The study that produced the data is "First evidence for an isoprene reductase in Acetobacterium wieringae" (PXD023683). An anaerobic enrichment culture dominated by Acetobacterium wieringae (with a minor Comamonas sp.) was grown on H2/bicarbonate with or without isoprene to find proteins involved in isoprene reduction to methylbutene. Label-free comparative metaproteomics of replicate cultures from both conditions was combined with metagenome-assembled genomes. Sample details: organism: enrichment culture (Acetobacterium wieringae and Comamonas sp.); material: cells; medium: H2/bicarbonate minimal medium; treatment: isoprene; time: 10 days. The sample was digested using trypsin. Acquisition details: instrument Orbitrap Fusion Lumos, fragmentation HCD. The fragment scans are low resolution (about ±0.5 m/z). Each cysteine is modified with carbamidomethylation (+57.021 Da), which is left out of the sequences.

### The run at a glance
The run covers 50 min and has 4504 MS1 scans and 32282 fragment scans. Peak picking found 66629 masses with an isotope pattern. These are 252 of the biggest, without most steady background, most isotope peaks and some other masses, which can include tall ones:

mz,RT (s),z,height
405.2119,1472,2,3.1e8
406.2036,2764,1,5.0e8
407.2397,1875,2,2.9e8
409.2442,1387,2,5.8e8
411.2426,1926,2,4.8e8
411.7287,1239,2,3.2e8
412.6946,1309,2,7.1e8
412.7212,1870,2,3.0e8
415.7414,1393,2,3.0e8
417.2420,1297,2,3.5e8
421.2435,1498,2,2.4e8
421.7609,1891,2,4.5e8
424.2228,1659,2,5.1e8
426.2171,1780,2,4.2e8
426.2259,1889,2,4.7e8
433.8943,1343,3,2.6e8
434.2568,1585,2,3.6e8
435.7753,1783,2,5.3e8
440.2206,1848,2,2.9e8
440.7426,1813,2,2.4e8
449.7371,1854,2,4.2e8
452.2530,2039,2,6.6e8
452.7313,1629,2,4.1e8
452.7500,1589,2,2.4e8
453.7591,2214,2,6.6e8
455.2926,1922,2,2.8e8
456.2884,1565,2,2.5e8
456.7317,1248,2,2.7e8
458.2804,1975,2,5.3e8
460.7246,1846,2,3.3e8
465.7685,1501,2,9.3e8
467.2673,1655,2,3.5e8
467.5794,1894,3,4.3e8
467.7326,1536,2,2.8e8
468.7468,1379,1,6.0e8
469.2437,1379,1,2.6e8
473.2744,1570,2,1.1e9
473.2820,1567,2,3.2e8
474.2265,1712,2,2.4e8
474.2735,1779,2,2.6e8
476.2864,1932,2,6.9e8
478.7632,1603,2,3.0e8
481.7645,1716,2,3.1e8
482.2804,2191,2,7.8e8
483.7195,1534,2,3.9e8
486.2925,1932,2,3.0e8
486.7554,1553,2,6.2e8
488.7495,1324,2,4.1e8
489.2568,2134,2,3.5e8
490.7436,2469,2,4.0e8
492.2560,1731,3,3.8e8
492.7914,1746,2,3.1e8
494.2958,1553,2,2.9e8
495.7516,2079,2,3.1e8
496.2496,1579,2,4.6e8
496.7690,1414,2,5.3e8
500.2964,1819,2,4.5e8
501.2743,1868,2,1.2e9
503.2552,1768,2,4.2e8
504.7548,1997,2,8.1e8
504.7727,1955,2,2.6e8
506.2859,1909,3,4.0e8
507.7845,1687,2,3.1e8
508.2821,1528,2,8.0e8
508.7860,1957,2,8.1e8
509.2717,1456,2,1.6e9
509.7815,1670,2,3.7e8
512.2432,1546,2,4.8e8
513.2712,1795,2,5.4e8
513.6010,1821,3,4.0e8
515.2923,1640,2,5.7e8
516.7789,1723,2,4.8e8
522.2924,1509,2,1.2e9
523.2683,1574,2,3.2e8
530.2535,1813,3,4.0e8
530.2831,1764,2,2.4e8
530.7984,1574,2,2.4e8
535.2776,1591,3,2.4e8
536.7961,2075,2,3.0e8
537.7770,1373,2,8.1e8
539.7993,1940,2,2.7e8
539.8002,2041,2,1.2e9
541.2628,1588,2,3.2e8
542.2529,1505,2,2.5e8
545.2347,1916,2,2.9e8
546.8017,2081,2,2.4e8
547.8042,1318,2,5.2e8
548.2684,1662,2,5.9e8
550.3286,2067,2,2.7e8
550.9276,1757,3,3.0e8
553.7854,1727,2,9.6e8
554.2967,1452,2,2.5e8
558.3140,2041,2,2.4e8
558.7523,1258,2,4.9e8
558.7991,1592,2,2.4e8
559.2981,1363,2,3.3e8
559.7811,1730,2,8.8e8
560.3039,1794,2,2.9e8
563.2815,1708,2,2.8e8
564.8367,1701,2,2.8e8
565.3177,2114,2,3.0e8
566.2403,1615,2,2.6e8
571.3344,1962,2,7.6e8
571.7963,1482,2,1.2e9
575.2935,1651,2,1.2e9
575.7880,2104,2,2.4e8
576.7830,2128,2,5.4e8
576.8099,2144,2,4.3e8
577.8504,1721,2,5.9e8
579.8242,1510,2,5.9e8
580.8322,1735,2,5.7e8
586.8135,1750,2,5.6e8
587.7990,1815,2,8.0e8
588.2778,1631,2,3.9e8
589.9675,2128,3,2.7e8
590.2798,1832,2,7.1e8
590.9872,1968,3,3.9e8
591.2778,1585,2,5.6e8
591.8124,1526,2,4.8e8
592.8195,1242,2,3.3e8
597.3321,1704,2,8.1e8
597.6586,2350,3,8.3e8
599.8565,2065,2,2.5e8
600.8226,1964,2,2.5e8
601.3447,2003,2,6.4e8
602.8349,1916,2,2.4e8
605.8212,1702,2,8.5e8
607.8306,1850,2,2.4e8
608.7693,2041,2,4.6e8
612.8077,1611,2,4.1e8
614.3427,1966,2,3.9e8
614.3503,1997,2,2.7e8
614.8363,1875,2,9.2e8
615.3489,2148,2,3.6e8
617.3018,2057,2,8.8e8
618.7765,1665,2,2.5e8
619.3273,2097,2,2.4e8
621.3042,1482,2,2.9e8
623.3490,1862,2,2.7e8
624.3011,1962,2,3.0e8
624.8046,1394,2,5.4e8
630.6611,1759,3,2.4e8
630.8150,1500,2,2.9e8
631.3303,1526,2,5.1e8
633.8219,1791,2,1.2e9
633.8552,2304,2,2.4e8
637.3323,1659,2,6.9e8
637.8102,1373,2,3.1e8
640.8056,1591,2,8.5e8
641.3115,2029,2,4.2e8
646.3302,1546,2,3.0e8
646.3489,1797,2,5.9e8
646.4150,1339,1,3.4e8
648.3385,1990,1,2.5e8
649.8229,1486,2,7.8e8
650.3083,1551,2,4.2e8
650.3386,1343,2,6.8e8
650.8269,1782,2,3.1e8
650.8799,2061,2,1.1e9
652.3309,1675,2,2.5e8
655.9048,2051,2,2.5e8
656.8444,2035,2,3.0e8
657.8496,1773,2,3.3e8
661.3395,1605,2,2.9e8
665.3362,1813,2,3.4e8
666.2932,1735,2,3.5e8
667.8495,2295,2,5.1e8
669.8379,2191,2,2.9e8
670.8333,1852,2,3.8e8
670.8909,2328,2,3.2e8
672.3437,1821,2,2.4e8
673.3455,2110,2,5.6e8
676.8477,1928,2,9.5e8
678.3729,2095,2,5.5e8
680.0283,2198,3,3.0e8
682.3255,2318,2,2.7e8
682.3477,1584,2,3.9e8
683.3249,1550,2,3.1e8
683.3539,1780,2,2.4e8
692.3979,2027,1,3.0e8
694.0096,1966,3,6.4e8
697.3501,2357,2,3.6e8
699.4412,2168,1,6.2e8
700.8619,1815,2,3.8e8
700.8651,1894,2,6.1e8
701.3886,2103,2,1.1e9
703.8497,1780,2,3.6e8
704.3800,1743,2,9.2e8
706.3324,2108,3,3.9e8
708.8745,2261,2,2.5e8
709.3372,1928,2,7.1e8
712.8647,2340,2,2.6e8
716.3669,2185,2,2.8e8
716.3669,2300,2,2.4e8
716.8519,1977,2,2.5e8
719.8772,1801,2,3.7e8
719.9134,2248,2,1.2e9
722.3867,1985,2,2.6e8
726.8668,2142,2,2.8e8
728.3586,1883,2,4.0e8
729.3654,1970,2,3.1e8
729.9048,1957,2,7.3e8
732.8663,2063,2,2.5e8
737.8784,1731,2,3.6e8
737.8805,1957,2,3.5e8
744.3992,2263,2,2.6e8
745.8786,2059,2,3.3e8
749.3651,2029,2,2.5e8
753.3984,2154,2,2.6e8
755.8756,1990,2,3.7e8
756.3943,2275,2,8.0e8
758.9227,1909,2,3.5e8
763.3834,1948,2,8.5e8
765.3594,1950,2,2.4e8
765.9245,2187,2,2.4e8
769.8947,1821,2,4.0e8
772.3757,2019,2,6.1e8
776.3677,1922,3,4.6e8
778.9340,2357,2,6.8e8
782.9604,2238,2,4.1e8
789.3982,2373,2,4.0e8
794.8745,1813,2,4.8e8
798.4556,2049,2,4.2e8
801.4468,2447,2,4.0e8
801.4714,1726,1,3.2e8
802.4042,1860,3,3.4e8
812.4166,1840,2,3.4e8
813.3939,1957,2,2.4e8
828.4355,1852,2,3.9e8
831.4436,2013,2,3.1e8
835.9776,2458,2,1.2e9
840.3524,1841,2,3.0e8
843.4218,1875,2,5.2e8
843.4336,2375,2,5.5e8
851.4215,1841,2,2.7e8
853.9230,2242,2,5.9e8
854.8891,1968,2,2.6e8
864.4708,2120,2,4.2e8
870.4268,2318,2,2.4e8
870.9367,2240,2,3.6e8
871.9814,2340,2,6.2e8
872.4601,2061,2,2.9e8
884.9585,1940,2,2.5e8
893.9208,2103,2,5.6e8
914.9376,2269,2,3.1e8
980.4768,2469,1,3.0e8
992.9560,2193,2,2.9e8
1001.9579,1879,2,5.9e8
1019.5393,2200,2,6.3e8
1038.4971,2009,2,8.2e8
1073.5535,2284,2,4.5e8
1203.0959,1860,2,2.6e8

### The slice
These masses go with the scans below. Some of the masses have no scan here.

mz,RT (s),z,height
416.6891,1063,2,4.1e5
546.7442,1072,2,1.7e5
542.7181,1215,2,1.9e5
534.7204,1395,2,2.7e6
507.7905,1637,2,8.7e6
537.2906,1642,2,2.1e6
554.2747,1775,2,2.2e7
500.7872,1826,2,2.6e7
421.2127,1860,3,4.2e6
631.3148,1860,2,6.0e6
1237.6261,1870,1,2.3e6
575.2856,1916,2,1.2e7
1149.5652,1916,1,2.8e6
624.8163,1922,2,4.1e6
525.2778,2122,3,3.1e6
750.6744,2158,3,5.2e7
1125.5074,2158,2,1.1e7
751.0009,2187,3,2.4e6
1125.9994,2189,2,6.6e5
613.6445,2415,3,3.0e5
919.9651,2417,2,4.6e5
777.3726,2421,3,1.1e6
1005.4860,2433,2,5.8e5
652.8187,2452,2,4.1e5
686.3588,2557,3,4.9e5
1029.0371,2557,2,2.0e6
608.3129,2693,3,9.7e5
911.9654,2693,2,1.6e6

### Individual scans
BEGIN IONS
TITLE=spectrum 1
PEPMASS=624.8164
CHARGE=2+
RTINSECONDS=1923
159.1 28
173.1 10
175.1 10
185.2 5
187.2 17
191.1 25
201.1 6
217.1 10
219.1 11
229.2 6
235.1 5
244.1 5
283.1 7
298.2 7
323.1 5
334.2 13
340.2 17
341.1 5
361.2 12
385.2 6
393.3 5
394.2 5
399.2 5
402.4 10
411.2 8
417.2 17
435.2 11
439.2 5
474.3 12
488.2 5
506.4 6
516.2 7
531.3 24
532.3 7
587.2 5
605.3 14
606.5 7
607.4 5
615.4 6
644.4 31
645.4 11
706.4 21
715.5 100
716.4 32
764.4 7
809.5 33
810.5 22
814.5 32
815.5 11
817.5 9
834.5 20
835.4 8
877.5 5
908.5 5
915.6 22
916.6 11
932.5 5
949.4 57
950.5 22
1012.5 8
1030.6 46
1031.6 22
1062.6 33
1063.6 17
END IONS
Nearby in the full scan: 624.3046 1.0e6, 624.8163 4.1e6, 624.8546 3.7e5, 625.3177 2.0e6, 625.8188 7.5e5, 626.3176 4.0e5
Fragment assignments: 175.1 -> y(1) | 191.1 -> a(2) | 201.1 -> b(2)-H2O | 219.1 -> b(2) | 334.2 -> b(3) | 385.2 -> y(3)-NH3 | 402.4 -> y(3) | 417.2 -> b(4)-H2O | 435.2 -> b(4) | 516.2 -> b(5)-H2O | 531.3 -> y(4) | 532.3 -> y(4) isotope | 587.2 -> b(6)-H2O | 605.3 -> b(6) | 606.5 -> b(6) isotope | 644.4 -> y(5) | 645.4 -> y(5) isotope | 715.5 -> y(6) | 716.4 -> y(6) isotope | 814.5 -> y(7) | 815.5 -> y(7) isotope | 915.6 -> y(8) | 916.6 -> y(8) isotope | 932.5 -> a(9) | 1012.5 -> y(9)-H2O | 1030.6 -> y(9) | 1031.6 -> y(9) isotope
Match: SMDTVAIEINR
Probability: 0.99

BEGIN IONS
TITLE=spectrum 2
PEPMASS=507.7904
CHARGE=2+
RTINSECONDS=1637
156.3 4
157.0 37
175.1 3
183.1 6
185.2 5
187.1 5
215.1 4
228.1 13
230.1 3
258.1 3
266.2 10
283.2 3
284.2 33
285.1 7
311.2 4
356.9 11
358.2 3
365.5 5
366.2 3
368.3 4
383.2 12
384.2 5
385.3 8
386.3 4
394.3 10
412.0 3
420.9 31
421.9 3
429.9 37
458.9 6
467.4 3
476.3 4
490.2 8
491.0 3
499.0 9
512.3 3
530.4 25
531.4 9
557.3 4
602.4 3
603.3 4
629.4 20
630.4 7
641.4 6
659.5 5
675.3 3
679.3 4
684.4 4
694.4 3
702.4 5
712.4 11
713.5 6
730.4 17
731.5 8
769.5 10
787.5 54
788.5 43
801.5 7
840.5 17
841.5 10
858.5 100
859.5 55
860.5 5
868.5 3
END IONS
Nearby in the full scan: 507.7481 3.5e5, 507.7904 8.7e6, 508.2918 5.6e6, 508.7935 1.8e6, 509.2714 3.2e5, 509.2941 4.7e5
Fragment assignments: 157.0 -> b(2) | 228.1 -> b(3) | 266.2 -> y(2)-H2O | 284.2 -> y(2) | 356.9 -> y(6)-H2O^2+ | 368.3 -> b(5)-H2O | 383.2 -> y(3) | 385.3 -> y(7)-H2O^2+ | 386.3 -> b(5) | 394.3 -> y(7)^2+ | 420.9 -> y(8)-H2O^2+ | 429.9 -> y(8)^2+ | 467.4 -> b(6)-H2O | 499.0 -> precursor-H2O^2+ | 512.3 -> y(4)-H2O | 530.4 -> y(4) | 531.4 -> y(4) isotope | 629.4 -> y(5) | 630.4 -> y(5) isotope | 712.4 -> y(6)-H2O | 730.4 -> y(6) | 731.5 -> b(8) | 769.5 -> y(7)-H2O | 787.5 -> y(7) | 840.5 -> y(8)-H2O or a(9) | 858.5 -> y(8) | 859.5 -> y(8) isotope | 868.5 -> b(9)
Match: GVAGTVFVHK
Probability: 0.99

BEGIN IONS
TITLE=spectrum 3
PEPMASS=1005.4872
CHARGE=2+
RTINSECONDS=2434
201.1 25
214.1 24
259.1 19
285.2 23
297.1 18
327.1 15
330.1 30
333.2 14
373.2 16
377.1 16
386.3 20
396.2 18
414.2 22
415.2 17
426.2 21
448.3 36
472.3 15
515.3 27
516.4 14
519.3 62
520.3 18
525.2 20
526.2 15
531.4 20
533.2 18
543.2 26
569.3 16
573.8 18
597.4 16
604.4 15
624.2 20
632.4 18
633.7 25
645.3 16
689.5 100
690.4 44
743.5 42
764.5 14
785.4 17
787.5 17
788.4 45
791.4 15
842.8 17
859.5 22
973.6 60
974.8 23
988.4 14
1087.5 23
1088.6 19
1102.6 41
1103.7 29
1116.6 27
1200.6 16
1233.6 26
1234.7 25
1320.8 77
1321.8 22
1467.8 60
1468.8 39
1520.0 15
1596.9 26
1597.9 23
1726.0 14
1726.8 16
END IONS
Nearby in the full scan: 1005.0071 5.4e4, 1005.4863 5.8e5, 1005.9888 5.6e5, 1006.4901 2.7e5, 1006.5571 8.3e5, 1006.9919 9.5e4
Fragment assignments: 214.1 -> b(3) | 285.2 -> b(4) | 377.1 -> y(3) | 386.3 -> a(5) | 396.2 -> b(5)-H2O | 414.2 -> b(5) | 448.3 -> y(4) | 515.3 -> a(6) | 519.3 -> y(5) | 520.3 -> y(5) isotope | 525.2 -> b(6)-H2O | 543.2 -> b(6) | 632.4 -> y(6) | 689.5 -> y(7) | 690.4 -> y(7) isotope | 788.4 -> y(8) | 859.5 -> y(9) | 973.6 -> y(10) | 1102.6 -> y(11) | 1103.7 -> y(11) isotope | 1233.6 -> y(12) | 1234.7 -> y(12) isotope | 1320.8 -> y(13) | 1321.8 -> y(13) isotope | 1467.8 -> y(14) | 1468.8 -> y(14) isotope | 1596.9 -> y(15) | 1597.9 -> y(15) isotope
Match: GGVAEEFSMENAVGIAAMVK
Probability: 0.99

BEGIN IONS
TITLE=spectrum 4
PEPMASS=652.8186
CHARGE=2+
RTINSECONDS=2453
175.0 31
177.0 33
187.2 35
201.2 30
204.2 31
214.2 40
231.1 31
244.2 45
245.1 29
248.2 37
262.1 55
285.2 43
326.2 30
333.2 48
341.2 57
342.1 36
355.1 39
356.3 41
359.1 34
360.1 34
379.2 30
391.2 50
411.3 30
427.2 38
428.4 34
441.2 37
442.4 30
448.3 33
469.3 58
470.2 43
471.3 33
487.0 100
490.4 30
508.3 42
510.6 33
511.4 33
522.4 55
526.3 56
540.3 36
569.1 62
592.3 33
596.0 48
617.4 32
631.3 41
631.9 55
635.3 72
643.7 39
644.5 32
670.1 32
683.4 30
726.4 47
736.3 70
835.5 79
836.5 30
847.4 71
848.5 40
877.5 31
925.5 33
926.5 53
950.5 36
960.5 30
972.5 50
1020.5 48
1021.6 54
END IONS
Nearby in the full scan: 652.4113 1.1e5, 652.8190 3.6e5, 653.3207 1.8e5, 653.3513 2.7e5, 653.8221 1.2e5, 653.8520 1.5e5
Fragment assignments: 244.2 -> b(2)-H2O | 248.2 -> y(2) | 262.1 -> b(2) | 333.2 -> b(3) | 379.2 -> y(3) | 487.0 -> y(8)^2+ | 508.3 -> y(4) | 522.4 -> y(9)^2+ | 596.0 -> y(10)^2+ | 643.7 -> precursor-H2O^2+ | 736.3 -> y(6) | 835.5 -> y(7) | 836.5 -> y(7) isotope | 926.5 -> b(8) | 972.5 -> y(8)
Match: [Carbamyl]-AFAHVIDEMTK
Probability: 0.85

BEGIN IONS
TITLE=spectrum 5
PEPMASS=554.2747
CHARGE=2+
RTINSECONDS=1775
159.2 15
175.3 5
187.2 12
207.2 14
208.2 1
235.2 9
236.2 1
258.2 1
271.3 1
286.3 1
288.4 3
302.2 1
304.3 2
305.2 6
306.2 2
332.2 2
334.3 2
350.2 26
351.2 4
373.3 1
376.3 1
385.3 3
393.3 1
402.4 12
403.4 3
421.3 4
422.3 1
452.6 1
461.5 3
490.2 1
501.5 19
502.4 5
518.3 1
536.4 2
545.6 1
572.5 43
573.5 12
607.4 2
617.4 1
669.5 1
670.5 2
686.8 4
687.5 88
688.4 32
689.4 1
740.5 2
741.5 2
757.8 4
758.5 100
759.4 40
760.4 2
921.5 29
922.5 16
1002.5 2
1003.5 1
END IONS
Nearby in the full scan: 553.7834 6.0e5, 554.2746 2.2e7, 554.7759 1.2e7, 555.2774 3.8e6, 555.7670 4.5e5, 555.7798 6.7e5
Fragment assignments: 159.2 -> a(2) | 175.3 -> y(1) | 187.2 -> b(2) | 288.4 -> y(2) | 332.2 -> b(3)-H2O | 350.2 -> b(3) | 351.2 -> b(3) isotope | 385.3 -> y(3)-NH3 | 402.4 -> y(3) | 421.3 -> b(4) | 422.3 -> b(4) isotope | 461.5 -> y(8)^2+ | 501.5 -> y(4) | 502.4 -> y(4) isotope | 572.5 -> y(5) | 573.5 -> y(5) isotope | 687.5 -> y(6) | 688.4 -> y(6) isotope | 740.5 -> y(7)-H2O | 758.5 -> y(7) | 759.4 -> y(7) isotope | 921.5 -> y(8) | 922.5 -> y(8) isotope
Match: DAYAN[Deamidated]AVNIR
Probability: 0.99

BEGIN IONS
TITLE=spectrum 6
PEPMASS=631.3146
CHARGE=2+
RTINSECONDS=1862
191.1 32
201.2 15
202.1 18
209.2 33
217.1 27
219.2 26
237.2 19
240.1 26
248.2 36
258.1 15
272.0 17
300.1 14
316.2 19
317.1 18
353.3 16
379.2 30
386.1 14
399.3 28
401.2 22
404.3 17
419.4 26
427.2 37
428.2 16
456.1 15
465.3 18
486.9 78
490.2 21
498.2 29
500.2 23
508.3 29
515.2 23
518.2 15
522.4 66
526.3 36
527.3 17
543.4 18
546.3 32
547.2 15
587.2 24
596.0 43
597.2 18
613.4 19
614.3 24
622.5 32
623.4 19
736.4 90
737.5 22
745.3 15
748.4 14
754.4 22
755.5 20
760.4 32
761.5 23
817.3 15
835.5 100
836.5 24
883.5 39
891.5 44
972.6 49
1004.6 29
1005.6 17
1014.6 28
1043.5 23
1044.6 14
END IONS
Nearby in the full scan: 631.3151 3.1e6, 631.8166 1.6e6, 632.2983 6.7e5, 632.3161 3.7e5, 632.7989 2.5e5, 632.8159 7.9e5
Against scan 4, this peptide measures about 43.01 Da lighter. The peaks in common include that scan's y(3), y(4), y(6), y(7), y(8), y(8)^2+, y(9)^2+ and y(10)^2+. Moved by the same mass: that scan's b(2) to 219.2, b(8) to 883.5.
Fragment assignments: 191.1 -> a(2) | 201.2 -> b(2)-H2O | 219.2 -> b(2) | 248.2 -> y(2) | 379.2 -> y(3) | 399.3 -> a(4) | 427.2 -> b(4) | 486.9 -> y(8)^2+ | 508.3 -> y(4) | 522.4 -> y(9)^2+ | 526.3 -> b(5) | 527.3 -> b(5) isotope | 596.0 -> y(10)^2+ | 622.5 -> precursor-H2O^2+ | 623.4 -> y(5) | 736.4 -> y(6) | 737.5 -> y(6) isotope | 754.4 -> b(7) | 835.5 -> y(7) | 836.5 -> y(7) isotope | 883.5 -> b(8) | 972.6 -> y(8) | 1014.6 -> b(9) | 1043.5 -> y(9) | 1044.6 -> y(9) isotope
Match: AFAHVIDEMTK
Probability: 0.99

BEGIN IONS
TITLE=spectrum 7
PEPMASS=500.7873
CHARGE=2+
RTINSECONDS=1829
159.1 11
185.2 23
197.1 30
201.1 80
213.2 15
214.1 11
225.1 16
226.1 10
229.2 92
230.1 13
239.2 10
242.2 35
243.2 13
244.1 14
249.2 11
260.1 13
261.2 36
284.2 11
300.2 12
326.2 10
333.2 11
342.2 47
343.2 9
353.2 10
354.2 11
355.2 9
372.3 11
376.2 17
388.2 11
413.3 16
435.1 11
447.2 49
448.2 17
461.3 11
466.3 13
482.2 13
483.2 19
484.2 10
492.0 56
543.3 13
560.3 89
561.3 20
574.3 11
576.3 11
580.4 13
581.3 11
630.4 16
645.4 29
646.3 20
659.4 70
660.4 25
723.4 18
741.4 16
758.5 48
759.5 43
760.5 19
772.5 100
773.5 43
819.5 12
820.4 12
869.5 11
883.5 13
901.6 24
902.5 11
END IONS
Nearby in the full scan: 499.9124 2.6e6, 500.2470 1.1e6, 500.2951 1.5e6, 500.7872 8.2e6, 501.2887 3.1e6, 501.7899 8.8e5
Fragment assignments: 201.1 -> a(2) | 229.2 -> b(2) | 244.1 -> y(2)-NH3 | 261.2 -> y(2) | 342.2 -> b(3) | 376.2 -> y(3) | 447.2 -> y(4) | 448.2 -> y(4) isotope | 492.0 -> precursor-H2O^2+ | 543.3 -> y(5)-NH3 | 560.3 -> y(5) | 561.3 -> y(5) isotope | 659.4 -> y(6) | 660.4 -> y(6) isotope | 772.5 -> y(7) | 773.5 -> y(7) isotope | 901.6 -> y(8) | 902.5 -> y(8) isotope
Match: VELVIADNK
Probability: 0.99

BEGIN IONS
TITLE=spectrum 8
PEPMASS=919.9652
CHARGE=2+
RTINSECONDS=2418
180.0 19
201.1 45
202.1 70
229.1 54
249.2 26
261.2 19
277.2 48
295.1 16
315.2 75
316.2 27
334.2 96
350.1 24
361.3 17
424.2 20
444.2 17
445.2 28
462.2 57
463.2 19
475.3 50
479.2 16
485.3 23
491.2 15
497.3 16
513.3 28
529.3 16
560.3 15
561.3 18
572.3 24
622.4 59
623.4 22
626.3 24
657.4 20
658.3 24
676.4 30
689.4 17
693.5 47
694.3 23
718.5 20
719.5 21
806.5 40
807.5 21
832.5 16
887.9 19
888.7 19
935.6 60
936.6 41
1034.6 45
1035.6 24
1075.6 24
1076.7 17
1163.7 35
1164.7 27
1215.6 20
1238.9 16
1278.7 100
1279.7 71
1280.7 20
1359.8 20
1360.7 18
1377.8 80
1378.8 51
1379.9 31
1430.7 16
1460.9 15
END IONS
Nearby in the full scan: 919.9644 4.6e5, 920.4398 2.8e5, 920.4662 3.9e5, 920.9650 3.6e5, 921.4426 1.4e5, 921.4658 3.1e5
Fragment assignments: 202.1 -> b(2) | 315.2 -> b(3) | 361.3 -> y(3) | 444.2 -> b(4)-H2O | 445.2 -> b(4)-NH3 | 462.2 -> b(4) | 463.2 -> b(4) isotope | 475.3 -> y(4) | 561.3 -> b(5) | 622.4 -> y(5) | 623.4 -> y(5) isotope | 658.3 -> b(6)-H2O | 676.4 -> b(6) | 689.4 -> y(12)^2+ | 693.5 -> y(6) | 694.3 -> y(6) isotope | 806.5 -> y(7) | 807.5 -> y(7) isotope | 935.6 -> y(8) | 936.6 -> y(8) isotope | 1034.6 -> y(9) | 1035.6 -> y(9) isotope | 1163.7 -> y(10) | 1164.7 -> y(10) isotope | 1278.7 -> y(11) | 1279.7 -> y(11) isotope | 1359.8 -> y(12)-H2O | 1377.8 -> y(12) | 1378.8 -> y(12) isotope
Match: SNLM[Oxidation]VDEVELAFNTIK
Probability: 0.99

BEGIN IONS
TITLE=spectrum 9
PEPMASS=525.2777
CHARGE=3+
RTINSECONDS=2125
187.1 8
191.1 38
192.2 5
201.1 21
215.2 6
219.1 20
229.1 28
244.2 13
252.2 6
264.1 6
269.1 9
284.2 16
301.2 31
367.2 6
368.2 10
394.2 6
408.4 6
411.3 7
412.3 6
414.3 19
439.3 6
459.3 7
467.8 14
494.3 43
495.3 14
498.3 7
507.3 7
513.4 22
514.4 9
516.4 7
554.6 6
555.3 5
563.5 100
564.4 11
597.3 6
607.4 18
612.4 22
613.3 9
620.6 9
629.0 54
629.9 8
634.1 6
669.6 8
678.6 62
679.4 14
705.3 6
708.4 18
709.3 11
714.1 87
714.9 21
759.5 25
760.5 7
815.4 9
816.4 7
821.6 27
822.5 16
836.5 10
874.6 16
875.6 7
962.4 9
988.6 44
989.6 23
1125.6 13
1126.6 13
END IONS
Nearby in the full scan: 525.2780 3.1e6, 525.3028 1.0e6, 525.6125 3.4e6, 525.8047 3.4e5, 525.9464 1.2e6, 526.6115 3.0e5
Fragment assignments: 191.1 -> a(2) | 201.1 -> b(2)-H2O | 219.1 -> b(2) | 244.2 -> y(2) | 284.2 -> y(3)-NH3 | 301.2 -> y(3) | 408.4 -> b(7)^2+ | 414.3 -> y(4) | 513.4 -> y(5) | 514.4 -> y(5) isotope | 563.5 -> y(10)^2+ | 612.4 -> y(6) | 613.3 -> y(6) isotope | 629.0 -> y(11)^2+ | 678.6 -> y(12)^2+ | 714.1 -> y(13)^2+ | 759.5 -> y(7) | 760.5 -> y(7) isotope | 815.4 -> b(7) | 874.6 -> y(8) | 875.6 -> y(8) isotope | 962.4 -> b(8) | 988.6 -> y(9) | 989.6 -> y(9) isotope | 1125.6 -> y(10)
Match: FAVMHNDFVVLGPK
Probability: 0.99

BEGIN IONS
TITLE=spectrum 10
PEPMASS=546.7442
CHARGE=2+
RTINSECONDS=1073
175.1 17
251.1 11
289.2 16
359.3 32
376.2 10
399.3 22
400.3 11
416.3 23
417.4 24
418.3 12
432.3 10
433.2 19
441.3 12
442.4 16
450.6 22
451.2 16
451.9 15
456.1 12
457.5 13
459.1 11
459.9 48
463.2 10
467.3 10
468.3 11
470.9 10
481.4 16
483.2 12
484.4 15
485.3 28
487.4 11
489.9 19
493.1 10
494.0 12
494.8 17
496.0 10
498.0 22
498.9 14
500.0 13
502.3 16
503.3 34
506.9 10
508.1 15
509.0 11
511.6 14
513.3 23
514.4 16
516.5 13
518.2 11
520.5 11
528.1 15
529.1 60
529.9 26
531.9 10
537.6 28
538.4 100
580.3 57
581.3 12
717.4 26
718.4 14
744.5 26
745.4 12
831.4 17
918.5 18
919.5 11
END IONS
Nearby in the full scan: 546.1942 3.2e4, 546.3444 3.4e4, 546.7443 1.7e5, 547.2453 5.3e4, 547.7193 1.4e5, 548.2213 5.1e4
Fragment assignments: 175.1 -> b(2) or y(1) | 289.2 -> y(2) | 359.3 -> y(5)^2+ | 376.2 -> b(4) | 416.3 -> y(6)^2+ | 417.4 -> y(3) | 459.9 -> y(7)^2+ or b(8)^2+ | 503.3 -> y(8)^2+ | 513.3 -> b(5) | 580.3 -> y(4) | 581.3 -> y(4) isotope | 717.4 -> y(5) | 718.4 -> y(5) isotope | 831.4 -> y(6) | 918.5 -> y(7) | 919.5 -> y(7) isotope
Match: SSSNHYQNR
Probability: 0.99

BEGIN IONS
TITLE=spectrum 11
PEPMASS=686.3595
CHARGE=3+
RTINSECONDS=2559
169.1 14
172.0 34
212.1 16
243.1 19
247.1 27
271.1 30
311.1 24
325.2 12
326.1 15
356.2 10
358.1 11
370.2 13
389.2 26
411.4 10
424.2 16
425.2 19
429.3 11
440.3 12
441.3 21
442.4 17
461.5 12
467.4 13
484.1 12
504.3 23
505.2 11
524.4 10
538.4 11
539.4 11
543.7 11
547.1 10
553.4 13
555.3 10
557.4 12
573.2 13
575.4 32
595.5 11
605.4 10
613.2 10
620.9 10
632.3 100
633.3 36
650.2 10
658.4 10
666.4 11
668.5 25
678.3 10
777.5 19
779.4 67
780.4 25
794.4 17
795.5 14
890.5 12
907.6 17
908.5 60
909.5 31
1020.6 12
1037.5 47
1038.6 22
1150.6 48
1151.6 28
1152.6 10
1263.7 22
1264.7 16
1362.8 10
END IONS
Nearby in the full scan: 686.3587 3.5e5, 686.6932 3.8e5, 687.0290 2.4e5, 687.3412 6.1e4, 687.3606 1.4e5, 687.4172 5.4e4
Fragment assignments: 172.0 -> b(2) | 243.1 -> a(3) | 271.1 -> b(3) | 370.2 -> b(4) | 389.2 -> y(3) | 484.1 -> b(5) | 504.3 -> y(4) | 575.4 -> b(11)^2+ or y(5) | 632.3 -> y(6) | 633.3 -> y(6) isotope | 678.3 -> b(7)-NH3 | 777.5 -> b(15)^2+ | 779.4 -> y(7) | 780.4 -> y(7) isotope | 794.4 -> b(8) | 907.6 -> b(9) | 908.5 -> y(8) | 909.5 -> y(8) isotope | 1020.6 -> b(10) | 1037.5 -> y(9) | 1038.6 -> y(9) isotope | 1150.6 -> y(10) | 1151.6 -> y(10) isotope | 1263.7 -> y(11) | 1264.7 -> y(11) isotope | 1362.8 -> y(12)
Match: GNVVNPNVIIEEFGADTLR
Probability: 0.99

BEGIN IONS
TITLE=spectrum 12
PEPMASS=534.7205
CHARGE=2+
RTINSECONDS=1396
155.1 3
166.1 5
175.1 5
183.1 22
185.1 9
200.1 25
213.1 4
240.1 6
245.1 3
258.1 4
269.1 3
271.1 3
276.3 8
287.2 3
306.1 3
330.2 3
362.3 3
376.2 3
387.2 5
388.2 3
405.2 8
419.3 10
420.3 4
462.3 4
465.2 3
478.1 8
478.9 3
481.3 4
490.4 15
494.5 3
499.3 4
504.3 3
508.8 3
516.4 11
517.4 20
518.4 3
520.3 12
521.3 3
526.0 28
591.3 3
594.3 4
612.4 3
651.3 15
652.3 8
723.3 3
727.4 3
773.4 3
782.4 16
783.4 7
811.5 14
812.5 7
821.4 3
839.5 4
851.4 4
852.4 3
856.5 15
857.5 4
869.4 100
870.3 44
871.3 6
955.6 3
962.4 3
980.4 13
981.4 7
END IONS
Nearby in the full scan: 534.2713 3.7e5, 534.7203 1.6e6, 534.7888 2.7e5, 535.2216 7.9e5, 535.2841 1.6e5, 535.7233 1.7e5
Fragment assignments: 183.1 -> b(2)-NH3 | 200.1 -> b(2) | 258.1 -> y(2)-H2O | 269.1 -> b(3)-H2O | 276.3 -> y(2) | 287.2 -> b(3) | 387.2 -> y(3)-H2O | 405.2 -> y(3) | 490.4 -> y(8)-H2O^2+ | 499.3 -> y(8)^2+ | 520.3 -> y(4) | 526.0 -> precursor-H2O^2+ | 651.3 -> y(5) | 652.3 -> y(5) isotope | 782.4 -> y(6) | 783.4 -> y(6) isotope | 851.4 -> y(7)-H2O | 869.4 -> y(7) | 870.3 -> y(7) isotope | 980.4 -> y(8)-NH3 | 981.4 -> y(8)-NH3 isotope
Match: AQSMMDEEK
Probability: 0.99

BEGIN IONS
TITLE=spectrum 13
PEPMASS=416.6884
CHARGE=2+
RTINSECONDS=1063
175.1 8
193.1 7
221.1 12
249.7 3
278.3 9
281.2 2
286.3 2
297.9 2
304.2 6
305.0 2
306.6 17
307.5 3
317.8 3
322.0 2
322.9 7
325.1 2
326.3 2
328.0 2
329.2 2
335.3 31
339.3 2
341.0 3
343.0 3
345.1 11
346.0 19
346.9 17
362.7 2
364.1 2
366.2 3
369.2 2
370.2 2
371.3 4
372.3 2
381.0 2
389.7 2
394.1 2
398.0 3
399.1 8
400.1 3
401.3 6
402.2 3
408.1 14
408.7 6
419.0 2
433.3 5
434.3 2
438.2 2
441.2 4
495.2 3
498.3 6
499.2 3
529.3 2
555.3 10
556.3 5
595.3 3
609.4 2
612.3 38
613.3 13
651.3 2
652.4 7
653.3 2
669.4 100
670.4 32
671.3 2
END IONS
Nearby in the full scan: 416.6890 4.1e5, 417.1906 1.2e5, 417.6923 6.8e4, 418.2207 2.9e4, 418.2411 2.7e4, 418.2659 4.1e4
Fragment assignments: 175.1 -> y(1) | 193.1 -> a(2) | 221.1 -> b(2) | 278.3 -> b(3) or y(5)^2+ | 304.2 -> y(2) | 306.6 -> y(6)^2+ | 335.3 -> y(7)^2+ | 441.2 -> y(3) | 498.3 -> y(4) | 529.3 -> b(6) | 555.3 -> y(5) | 556.3 -> y(5) isotope | 595.3 -> y(6)-NH3 | 612.3 -> y(6) | 613.3 -> y(6) isotope | 651.3 -> y(7)-H2O | 652.4 -> y(7)-NH3 | 653.3 -> y(7)-NH3 isotope | 669.4 -> y(7) | 670.4 -> y(7) isotope
Match: YGGGGHER
Probability: 0.99

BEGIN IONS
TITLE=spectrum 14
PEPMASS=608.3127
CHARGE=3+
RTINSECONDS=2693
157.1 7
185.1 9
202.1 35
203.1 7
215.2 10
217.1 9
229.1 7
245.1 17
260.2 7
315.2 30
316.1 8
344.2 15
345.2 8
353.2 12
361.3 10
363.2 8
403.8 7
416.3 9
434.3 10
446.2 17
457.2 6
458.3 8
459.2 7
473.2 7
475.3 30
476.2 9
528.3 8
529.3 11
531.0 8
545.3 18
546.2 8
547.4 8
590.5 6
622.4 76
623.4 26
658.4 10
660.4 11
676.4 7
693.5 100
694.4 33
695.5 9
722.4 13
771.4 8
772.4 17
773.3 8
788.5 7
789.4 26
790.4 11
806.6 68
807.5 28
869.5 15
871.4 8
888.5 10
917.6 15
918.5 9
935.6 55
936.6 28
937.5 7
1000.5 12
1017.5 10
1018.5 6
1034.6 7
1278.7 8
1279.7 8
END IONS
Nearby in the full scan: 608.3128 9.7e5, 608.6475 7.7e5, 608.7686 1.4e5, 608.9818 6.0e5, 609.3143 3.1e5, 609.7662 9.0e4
Against scan 8, this peptide measures about 16.00 Da lighter. The peaks in common include scan 8's y(3), y(4), y(5), y(6), y(7), y(8), y(9) and y(11). Shifted by that mass: scan 8's b(4) to 446.2, b(5) to 545.3, b(6) to 660.4.
Fragment assignments: 185.1 -> b(2)-NH3 | 202.1 -> b(2) | 260.2 -> y(2) | 315.2 -> b(3) | 344.2 -> y(3)-NH3 | 361.3 -> y(3) | 403.8 -> y(7)^2+ | 446.2 -> b(4) | 458.3 -> y(4)-NH3 | 475.3 -> y(4) | 476.2 -> y(4) isotope | 528.3 -> b(5)-NH3 | 545.3 -> b(5) | 546.2 -> b(5) isotope | 622.4 -> y(5) | 623.4 -> y(5) isotope | 660.4 -> b(6) | 676.4 -> y(6)-NH3 | 693.5 -> y(6) | 694.4 -> y(6) isotope | 771.4 -> b(7)-H2O | 772.4 -> b(7)-NH3 | 773.3 -> b(7)-NH3 isotope | 788.5 -> y(7)-H2O | 789.4 -> b(7) | 790.4 -> b(7) isotope | 806.6 -> y(7) | 807.5 -> y(7) isotope | 888.5 -> b(8) | 917.6 -> y(8)-H2O | 918.5 -> y(8)-H2O isotope | 935.6 -> y(8) | 936.6 -> y(8) isotope | 1000.5 -> b(9)-NH3 | 1017.5 -> b(9) | 1018.5 -> b(9) isotope | 1034.6 -> y(9) | 1278.7 -> y(11) | 1279.7 -> y(11) isotope
Match: SNLMVDEVELAFNTIK
Probability: 0.99

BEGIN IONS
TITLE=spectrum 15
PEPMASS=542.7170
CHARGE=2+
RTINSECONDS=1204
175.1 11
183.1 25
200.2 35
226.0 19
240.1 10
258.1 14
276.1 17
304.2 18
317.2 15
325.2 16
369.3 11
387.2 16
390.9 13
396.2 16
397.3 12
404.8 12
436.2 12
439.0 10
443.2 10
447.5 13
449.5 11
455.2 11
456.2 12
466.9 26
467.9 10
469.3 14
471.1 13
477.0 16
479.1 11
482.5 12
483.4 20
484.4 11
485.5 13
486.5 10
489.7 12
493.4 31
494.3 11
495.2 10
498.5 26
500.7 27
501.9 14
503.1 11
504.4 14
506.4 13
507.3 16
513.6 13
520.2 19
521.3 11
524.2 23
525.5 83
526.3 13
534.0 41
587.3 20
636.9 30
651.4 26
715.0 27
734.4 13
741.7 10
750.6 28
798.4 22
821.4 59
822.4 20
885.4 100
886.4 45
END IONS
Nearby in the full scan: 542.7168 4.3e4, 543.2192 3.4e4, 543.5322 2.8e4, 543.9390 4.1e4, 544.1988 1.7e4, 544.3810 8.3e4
Compared with scan 12, this peptide measures about 15.99 Da heavier. Shared peaks include scan 12's b(2), y(2), y(4) and y(5). Shifted by that mass, divided by the ion's charge: that scan's y(6) to 798.4, y(7) to 885.4, y(8)^2+ to 507.3.
Fragment assignments: 183.1 -> b(2)-NH3 | 200.2 -> b(2) | 276.1 -> y(2) | 387.2 -> y(3)-H2O | 443.2 -> y(7)^2+ | 507.3 -> y(8)^2+ | 520.2 -> y(4) | 534.0 -> precursor-H2O^2+ | 651.4 -> y(5) | 798.4 -> y(6) | 885.4 -> y(7) | 886.4 -> y(7) isotope
Match: AQSM[Oxidation]MDEEK
Probability: 0.90
Other candidates: AQSMM[Oxidation]DEEK, probability 0.10

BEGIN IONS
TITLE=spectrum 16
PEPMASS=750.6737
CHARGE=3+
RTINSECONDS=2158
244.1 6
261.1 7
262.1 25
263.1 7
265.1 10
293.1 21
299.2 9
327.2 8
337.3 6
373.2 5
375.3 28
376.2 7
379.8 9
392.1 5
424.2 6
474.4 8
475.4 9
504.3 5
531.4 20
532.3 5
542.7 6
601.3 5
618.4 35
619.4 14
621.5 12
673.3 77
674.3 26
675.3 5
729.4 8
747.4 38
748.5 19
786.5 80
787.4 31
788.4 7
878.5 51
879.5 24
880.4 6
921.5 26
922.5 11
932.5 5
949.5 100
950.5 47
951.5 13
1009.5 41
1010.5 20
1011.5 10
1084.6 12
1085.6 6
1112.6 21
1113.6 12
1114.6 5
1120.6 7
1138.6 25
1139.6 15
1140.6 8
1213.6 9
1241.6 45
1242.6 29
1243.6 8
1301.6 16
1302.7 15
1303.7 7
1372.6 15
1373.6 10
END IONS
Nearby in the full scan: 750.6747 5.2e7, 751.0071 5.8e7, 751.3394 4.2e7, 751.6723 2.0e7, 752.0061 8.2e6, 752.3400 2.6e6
Fragment assignments: 244.1 -> y(2)-H2O | 262.1 -> y(2) | 337.3 -> b(6)^2+ | 375.3 -> y(3) | 376.2 -> y(3) isotope | 474.4 -> y(4) | 475.4 -> b(8)^2+ | 531.4 -> y(5) | 532.3 -> y(5) isotope | 601.3 -> y(6)-NH3 | 618.4 -> y(6) | 619.4 -> y(6) isotope | 621.5 -> b(10)^2+ | 673.3 -> b(6) | 674.3 -> b(6) isotope | 729.4 -> y(7)-H2O | 747.4 -> y(7) | 748.5 -> y(7) isotope | 786.5 -> b(7) | 787.4 -> b(7) isotope | 878.5 -> y(8) | 879.5 -> y(8) isotope | 921.5 -> a(8) | 949.5 -> b(8) | 950.5 -> b(8) isotope | 1009.5 -> y(9) | 1010.5 -> y(9) isotope | 1112.6 -> b(9) | 1113.6 -> b(9) isotope | 1120.6 -> y(10)-H2O | 1138.6 -> y(10) | 1139.6 -> y(10) isotope | 1241.6 -> b(10) | 1242.6 -> b(10) isotope | 1301.6 -> y(11) | 1302.7 -> y(11) isotope | 1372.6 -> b(11) | 1373.6 -> b(11) isotope
Match: TREGNDLYYEMMESGVIDK
Probability: 0.99

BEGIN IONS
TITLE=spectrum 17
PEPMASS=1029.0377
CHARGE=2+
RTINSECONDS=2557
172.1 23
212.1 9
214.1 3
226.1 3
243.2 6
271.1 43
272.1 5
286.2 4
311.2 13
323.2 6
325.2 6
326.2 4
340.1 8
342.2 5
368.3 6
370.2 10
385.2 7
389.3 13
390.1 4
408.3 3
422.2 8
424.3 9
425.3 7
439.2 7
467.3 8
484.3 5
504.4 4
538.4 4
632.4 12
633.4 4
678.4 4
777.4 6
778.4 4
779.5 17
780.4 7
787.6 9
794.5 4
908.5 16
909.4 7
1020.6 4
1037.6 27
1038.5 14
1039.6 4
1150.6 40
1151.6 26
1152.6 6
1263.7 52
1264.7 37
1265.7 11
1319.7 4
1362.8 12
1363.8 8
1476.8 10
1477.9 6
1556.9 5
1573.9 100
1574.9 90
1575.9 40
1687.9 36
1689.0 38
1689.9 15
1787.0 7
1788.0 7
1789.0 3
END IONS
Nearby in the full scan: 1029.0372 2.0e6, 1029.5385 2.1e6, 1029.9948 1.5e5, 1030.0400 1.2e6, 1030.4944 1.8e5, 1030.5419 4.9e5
Same neutral mass as scan 11, in a different charge state and at about the same time. Recurring here: scan 11's y(4), y(6), y(7), y(8), y(9), y(10), y(11) and y(12).
Fragment assignments: 172.1 -> b(2) | 243.2 -> a(3) | 271.1 -> b(3) | 342.2 -> a(4) | 370.2 -> b(4) | 389.3 -> y(3) | 390.1 -> y(3) isotope | 467.3 -> b(5)-NH3 | 484.3 -> b(5) | 504.4 -> y(4) | 632.4 -> y(6) | 633.4 -> y(6) isotope | 678.4 -> b(7)-NH3 | 777.4 -> b(8)-NH3 | 779.5 -> y(7) | 780.4 -> y(7) isotope | 787.6 -> y(14)^2+ | 794.5 -> b(8) | 908.5 -> y(8) | 909.4 -> y(8) isotope | 1020.6 -> b(10) | 1037.6 -> y(9) | 1038.5 -> y(9) isotope | 1150.6 -> y(10) | 1151.6 -> y(10) isotope | 1263.7 -> y(11) | 1264.7 -> y(11) isotope | 1362.8 -> y(12) | 1363.8 -> y(12) isotope | 1476.8 -> y(13) | 1477.9 -> y(13) isotope | 1556.9 -> y(14)-NH3 | 1573.9 -> y(14) | 1574.9 -> y(14) isotope | 1687.9 -> y(15) | 1689.0 -> y(15) isotope | 1787.0 -> y(16) | 1788.0 -> y(16) isotope
Match: GNVVNPNVIIEEFGADTLR
Probability: 0.99

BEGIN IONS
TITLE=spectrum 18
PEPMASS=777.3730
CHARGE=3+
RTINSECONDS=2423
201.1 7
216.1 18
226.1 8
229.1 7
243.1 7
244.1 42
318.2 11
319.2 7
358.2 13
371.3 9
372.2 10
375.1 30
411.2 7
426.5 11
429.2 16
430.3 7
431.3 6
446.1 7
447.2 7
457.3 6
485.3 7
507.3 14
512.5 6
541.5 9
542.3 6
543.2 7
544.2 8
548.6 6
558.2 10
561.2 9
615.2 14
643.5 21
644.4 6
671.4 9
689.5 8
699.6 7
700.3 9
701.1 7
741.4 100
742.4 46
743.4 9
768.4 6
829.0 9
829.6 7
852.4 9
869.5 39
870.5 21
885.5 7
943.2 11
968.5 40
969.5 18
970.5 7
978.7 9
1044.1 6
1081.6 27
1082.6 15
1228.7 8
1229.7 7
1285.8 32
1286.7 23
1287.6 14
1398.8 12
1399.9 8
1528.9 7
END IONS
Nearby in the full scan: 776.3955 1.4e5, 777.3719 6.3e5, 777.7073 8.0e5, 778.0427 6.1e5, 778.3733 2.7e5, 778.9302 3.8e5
Fragment assignments: 216.1 -> a(2) | 226.1 -> b(2)-H2O | 244.1 -> b(2) | 358.2 -> b(3)-NH3 | 371.3 -> y(7)^2+ | 375.1 -> b(3) | 429.2 -> b(4)-NH3 | 430.3 -> b(4)-NH3 isotope | 446.1 -> b(4) | 507.3 -> y(5) | 541.5 -> y(10)^2+ | 543.2 -> b(5)-H2O | 544.2 -> b(5)-NH3 | 561.2 -> b(5) | 615.2 -> y(11)^2+ | 643.5 -> y(12)^2+ | 700.3 -> y(13)^2+ | 741.4 -> y(7) | 742.4 -> y(7) isotope | 829.0 -> y(15)^2+ | 852.4 -> y(8)-NH3 | 869.5 -> y(8) | 870.5 -> y(8) isotope | 885.5 -> y(16)^2+ | 943.2 -> y(17)^2+ | 968.5 -> y(9) | 969.5 -> y(9) isotope | 978.7 -> y(18)^2+ | 1044.1 -> y(19)^2+ | 1081.6 -> y(10) | 1082.6 -> y(10) isotope | 1228.7 -> y(11) | 1229.7 -> y(11) isotope | 1285.8 -> y(12) | 1286.7 -> y(12) isotope | 1398.8 -> y(13) | 1399.9 -> y(13) isotope
Match: NEMADLEELGFLVQPHTSSGR
Probability: 0.99

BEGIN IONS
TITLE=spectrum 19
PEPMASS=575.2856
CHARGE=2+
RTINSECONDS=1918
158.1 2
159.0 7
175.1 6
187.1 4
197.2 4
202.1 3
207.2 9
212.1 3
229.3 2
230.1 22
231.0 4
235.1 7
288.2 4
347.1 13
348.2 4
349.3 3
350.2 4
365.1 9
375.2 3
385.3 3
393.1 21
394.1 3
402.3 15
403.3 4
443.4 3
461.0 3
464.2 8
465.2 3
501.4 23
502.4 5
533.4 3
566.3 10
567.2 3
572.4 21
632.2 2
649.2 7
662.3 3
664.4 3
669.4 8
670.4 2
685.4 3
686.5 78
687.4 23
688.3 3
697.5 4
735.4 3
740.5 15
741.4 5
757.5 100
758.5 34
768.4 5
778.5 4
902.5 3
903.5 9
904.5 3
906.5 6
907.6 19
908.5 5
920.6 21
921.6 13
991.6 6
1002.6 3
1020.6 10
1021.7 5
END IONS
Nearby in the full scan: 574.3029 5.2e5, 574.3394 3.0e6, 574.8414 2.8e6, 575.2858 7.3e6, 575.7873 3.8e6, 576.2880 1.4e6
Against scan 5, the neutral mass is about 42.02 Da heavier. The peaks in common include scan 5's y(1), y(2), y(3), y(4) and y(5).
Fragment assignments: 158.1 -> y(1)-NH3 | 159.0 -> b(1) | 175.1 -> y(1) | 202.1 -> a(2) | 212.1 -> b(2)-H2O | 230.1 -> b(2) | 288.2 -> y(2) | 365.1 -> a(3) | 375.2 -> b(3)-H2O | 393.1 -> b(3) | 394.1 -> b(3) isotope | 402.3 -> y(3) | 403.3 -> y(3) isotope | 464.2 -> b(4) | 501.4 -> y(4) | 502.4 -> y(4) isotope | 566.3 -> precursor-H2O^2+ | 572.4 -> y(5) | 632.2 -> b(6)-NH3 | 649.2 -> b(6) | 669.4 -> y(6)-NH3 | 670.4 -> y(6)-NH3 isotope | 686.5 -> y(6) | 687.4 -> y(6) isotope | 740.5 -> y(7)-NH3 | 741.4 -> y(7)-NH3 isotope | 757.5 -> y(7) | 758.5 -> y(7) isotope | 902.5 -> y(8)-H2O | 903.5 -> y(8)-NH3 | 904.5 -> y(8)-NH3 isotope | 920.6 -> y(8) | 921.6 -> y(8) isotope | 991.6 -> y(9)
Match: [Carbamyl]-DAYANAVNIR
Probability: 0.85

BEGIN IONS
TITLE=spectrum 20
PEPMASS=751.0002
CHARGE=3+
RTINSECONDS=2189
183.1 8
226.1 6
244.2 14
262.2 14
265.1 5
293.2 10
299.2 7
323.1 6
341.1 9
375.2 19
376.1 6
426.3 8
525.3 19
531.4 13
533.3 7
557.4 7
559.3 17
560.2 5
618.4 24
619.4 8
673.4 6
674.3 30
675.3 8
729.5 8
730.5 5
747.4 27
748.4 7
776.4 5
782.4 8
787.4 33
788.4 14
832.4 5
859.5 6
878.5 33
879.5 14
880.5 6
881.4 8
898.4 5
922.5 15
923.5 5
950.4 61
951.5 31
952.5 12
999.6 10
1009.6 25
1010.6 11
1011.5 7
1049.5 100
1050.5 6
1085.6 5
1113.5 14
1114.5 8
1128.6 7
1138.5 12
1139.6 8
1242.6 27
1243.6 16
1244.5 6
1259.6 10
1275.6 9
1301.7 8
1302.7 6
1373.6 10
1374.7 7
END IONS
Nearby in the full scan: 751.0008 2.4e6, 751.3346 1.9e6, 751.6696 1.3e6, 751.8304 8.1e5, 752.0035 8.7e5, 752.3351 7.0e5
Compared with scan 16, this peptide measures about 0.98 Da heavier. The peaks in common include that scan's y(3), y(5), y(6), y(7), y(8), y(9), y(10) and y(11).
Fragment assignments: 244.2 -> y(2)-H2O | 262.2 -> y(2) | 375.2 -> y(3) | 376.1 -> y(3) isotope | 426.3 -> b(4)-H2O | 531.4 -> y(5) | 557.4 -> b(9)^2+ | 559.3 -> b(5) | 560.2 -> b(5) isotope | 618.4 -> y(6) | 619.4 -> y(6) isotope | 674.3 -> b(6) | 675.3 -> b(6) isotope | 747.4 -> y(7) | 748.4 -> y(7) isotope | 787.4 -> b(7) | 788.4 -> b(7) isotope | 878.5 -> y(8) | 879.5 -> y(8) isotope | 922.5 -> a(8) | 950.4 -> b(8) | 951.5 -> b(8) isotope | 1009.6 -> y(9) | 1010.6 -> y(9) isotope | 1113.5 -> b(9) | 1114.5 -> b(9) isotope | 1138.5 -> y(10) | 1139.6 -> y(10) isotope | 1242.6 -> b(10) | 1243.6 -> b(10) isotope | 1301.7 -> y(11) | 1302.7 -> y(11) isotope | 1373.6 -> b(11) | 1374.7 -> b(11) isotope
Match: TREGN[Deamidated]DLYYEMMESGVIDK
Probability: 0.95

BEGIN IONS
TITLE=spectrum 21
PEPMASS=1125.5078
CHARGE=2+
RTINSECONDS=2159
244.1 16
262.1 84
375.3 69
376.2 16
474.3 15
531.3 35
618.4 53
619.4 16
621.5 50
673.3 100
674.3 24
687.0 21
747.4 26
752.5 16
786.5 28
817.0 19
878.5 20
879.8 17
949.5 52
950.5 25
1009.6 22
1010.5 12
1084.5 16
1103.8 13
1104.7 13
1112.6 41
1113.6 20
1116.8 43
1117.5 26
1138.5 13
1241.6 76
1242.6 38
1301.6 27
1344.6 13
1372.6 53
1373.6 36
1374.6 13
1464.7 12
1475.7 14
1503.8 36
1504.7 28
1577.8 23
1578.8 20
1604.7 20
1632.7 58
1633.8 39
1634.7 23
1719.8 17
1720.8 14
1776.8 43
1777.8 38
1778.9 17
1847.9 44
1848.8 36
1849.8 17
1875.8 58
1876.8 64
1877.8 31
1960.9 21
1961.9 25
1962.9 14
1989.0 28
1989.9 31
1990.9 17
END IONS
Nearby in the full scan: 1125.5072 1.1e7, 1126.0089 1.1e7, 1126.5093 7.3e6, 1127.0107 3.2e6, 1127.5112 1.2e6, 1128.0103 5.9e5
The same neutral mass as scan 16, at another charge and at about the same time. Recurring here: scan 16's y(4), y(5), y(6), y(7), y(8), y(9), y(10) and y(11).
Fragment assignments: 262.1 -> y(2) | 375.3 -> y(3) | 376.2 -> y(3) isotope | 474.3 -> y(4) | 531.3 -> y(5) | 618.4 -> y(6) | 619.4 -> y(6) isotope | 621.5 -> b(10)^2+ | 673.3 -> b(6) | 674.3 -> b(6) isotope | 687.0 -> b(11)^2+ | 747.4 -> y(7) | 752.5 -> b(12)^2+ | 786.5 -> b(7) | 817.0 -> b(13)^2+ | 878.5 -> y(8) | 949.5 -> b(8) | 950.5 -> b(8) isotope | 1009.6 -> y(9) | 1010.5 -> y(9) isotope | 1084.5 -> a(9) | 1112.6 -> b(9) | 1113.6 -> b(9) isotope | 1116.8 -> precursor-H2O^2+ | 1138.5 -> y(10) | 1241.6 -> b(10) | 1242.6 -> b(10) isotope | 1301.6 -> y(11) | 1344.6 -> a(11) | 1372.6 -> b(11) | 1373.6 -> b(11) isotope | 1464.7 -> y(12) | 1475.7 -> a(12) | 1503.8 -> b(12) | 1504.7 -> b(12) isotope | 1577.8 -> y(13) | 1578.8 -> y(13) isotope | 1632.7 -> b(13) | 1633.8 -> b(13) isotope | 1719.8 -> b(14) | 1720.8 -> b(14) isotope | 1776.8 -> b(15) | 1777.8 -> b(15) isotope | 1875.8 -> b(16) | 1876.8 -> b(16) isotope | 1960.9 -> a(17) | 1989.0 -> b(17) | 1989.9 -> b(17) isotope
Match: TREGNDLYYEMMESGVIDK
Probability: 0.99

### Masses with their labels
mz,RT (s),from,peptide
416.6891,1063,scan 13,YGGGGHER
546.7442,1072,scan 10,SSSNHYQNR
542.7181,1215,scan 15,AQSM[Oxidation]MDEEK (site uncertain)
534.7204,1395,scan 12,AQSMMDEEK
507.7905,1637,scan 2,GVAGTVFVHK
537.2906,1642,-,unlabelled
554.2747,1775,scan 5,DAYAN[Deamidated]AVNIR
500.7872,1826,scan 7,VELVIADNK
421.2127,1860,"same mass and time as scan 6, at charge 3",AFAHVIDEMTK
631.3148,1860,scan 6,AFAHVIDEMTK
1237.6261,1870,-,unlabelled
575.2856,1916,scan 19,[Carbamyl]-DAYANAVNIR
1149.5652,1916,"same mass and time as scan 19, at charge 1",[Carbamyl]-DAYANAVNIR
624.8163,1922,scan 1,SMDTVAIEINR
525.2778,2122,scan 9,FAVMHNDFVVLGPK
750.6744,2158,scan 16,TREGNDLYYEMMESGVIDK
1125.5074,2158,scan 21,TREGNDLYYEMMESGVIDK
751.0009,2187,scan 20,TREGN[Deamidated]DLYYEMMESGVIDK
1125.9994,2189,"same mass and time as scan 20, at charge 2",TREGN[Deamidated]DLYYEMMESGVIDK
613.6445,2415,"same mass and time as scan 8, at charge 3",SNLM[Oxidation]VDEVELAFNTIK
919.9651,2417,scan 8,SNLM[Oxidation]VDEVELAFNTIK
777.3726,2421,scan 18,NEMADLEELGFLVQPHTSSGR
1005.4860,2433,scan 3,GGVAEEFSMENAVGIAAMVK
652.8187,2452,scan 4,[Carbamyl]-AFAHVIDEMTK
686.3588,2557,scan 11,GNVVNPNVIIEEFGADTLR
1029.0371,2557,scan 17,GNVVNPNVIIEEFGADTLR
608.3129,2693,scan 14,SNLMVDEVELAFNTIK
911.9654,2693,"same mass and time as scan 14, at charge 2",SNLMVDEVELAFNTIK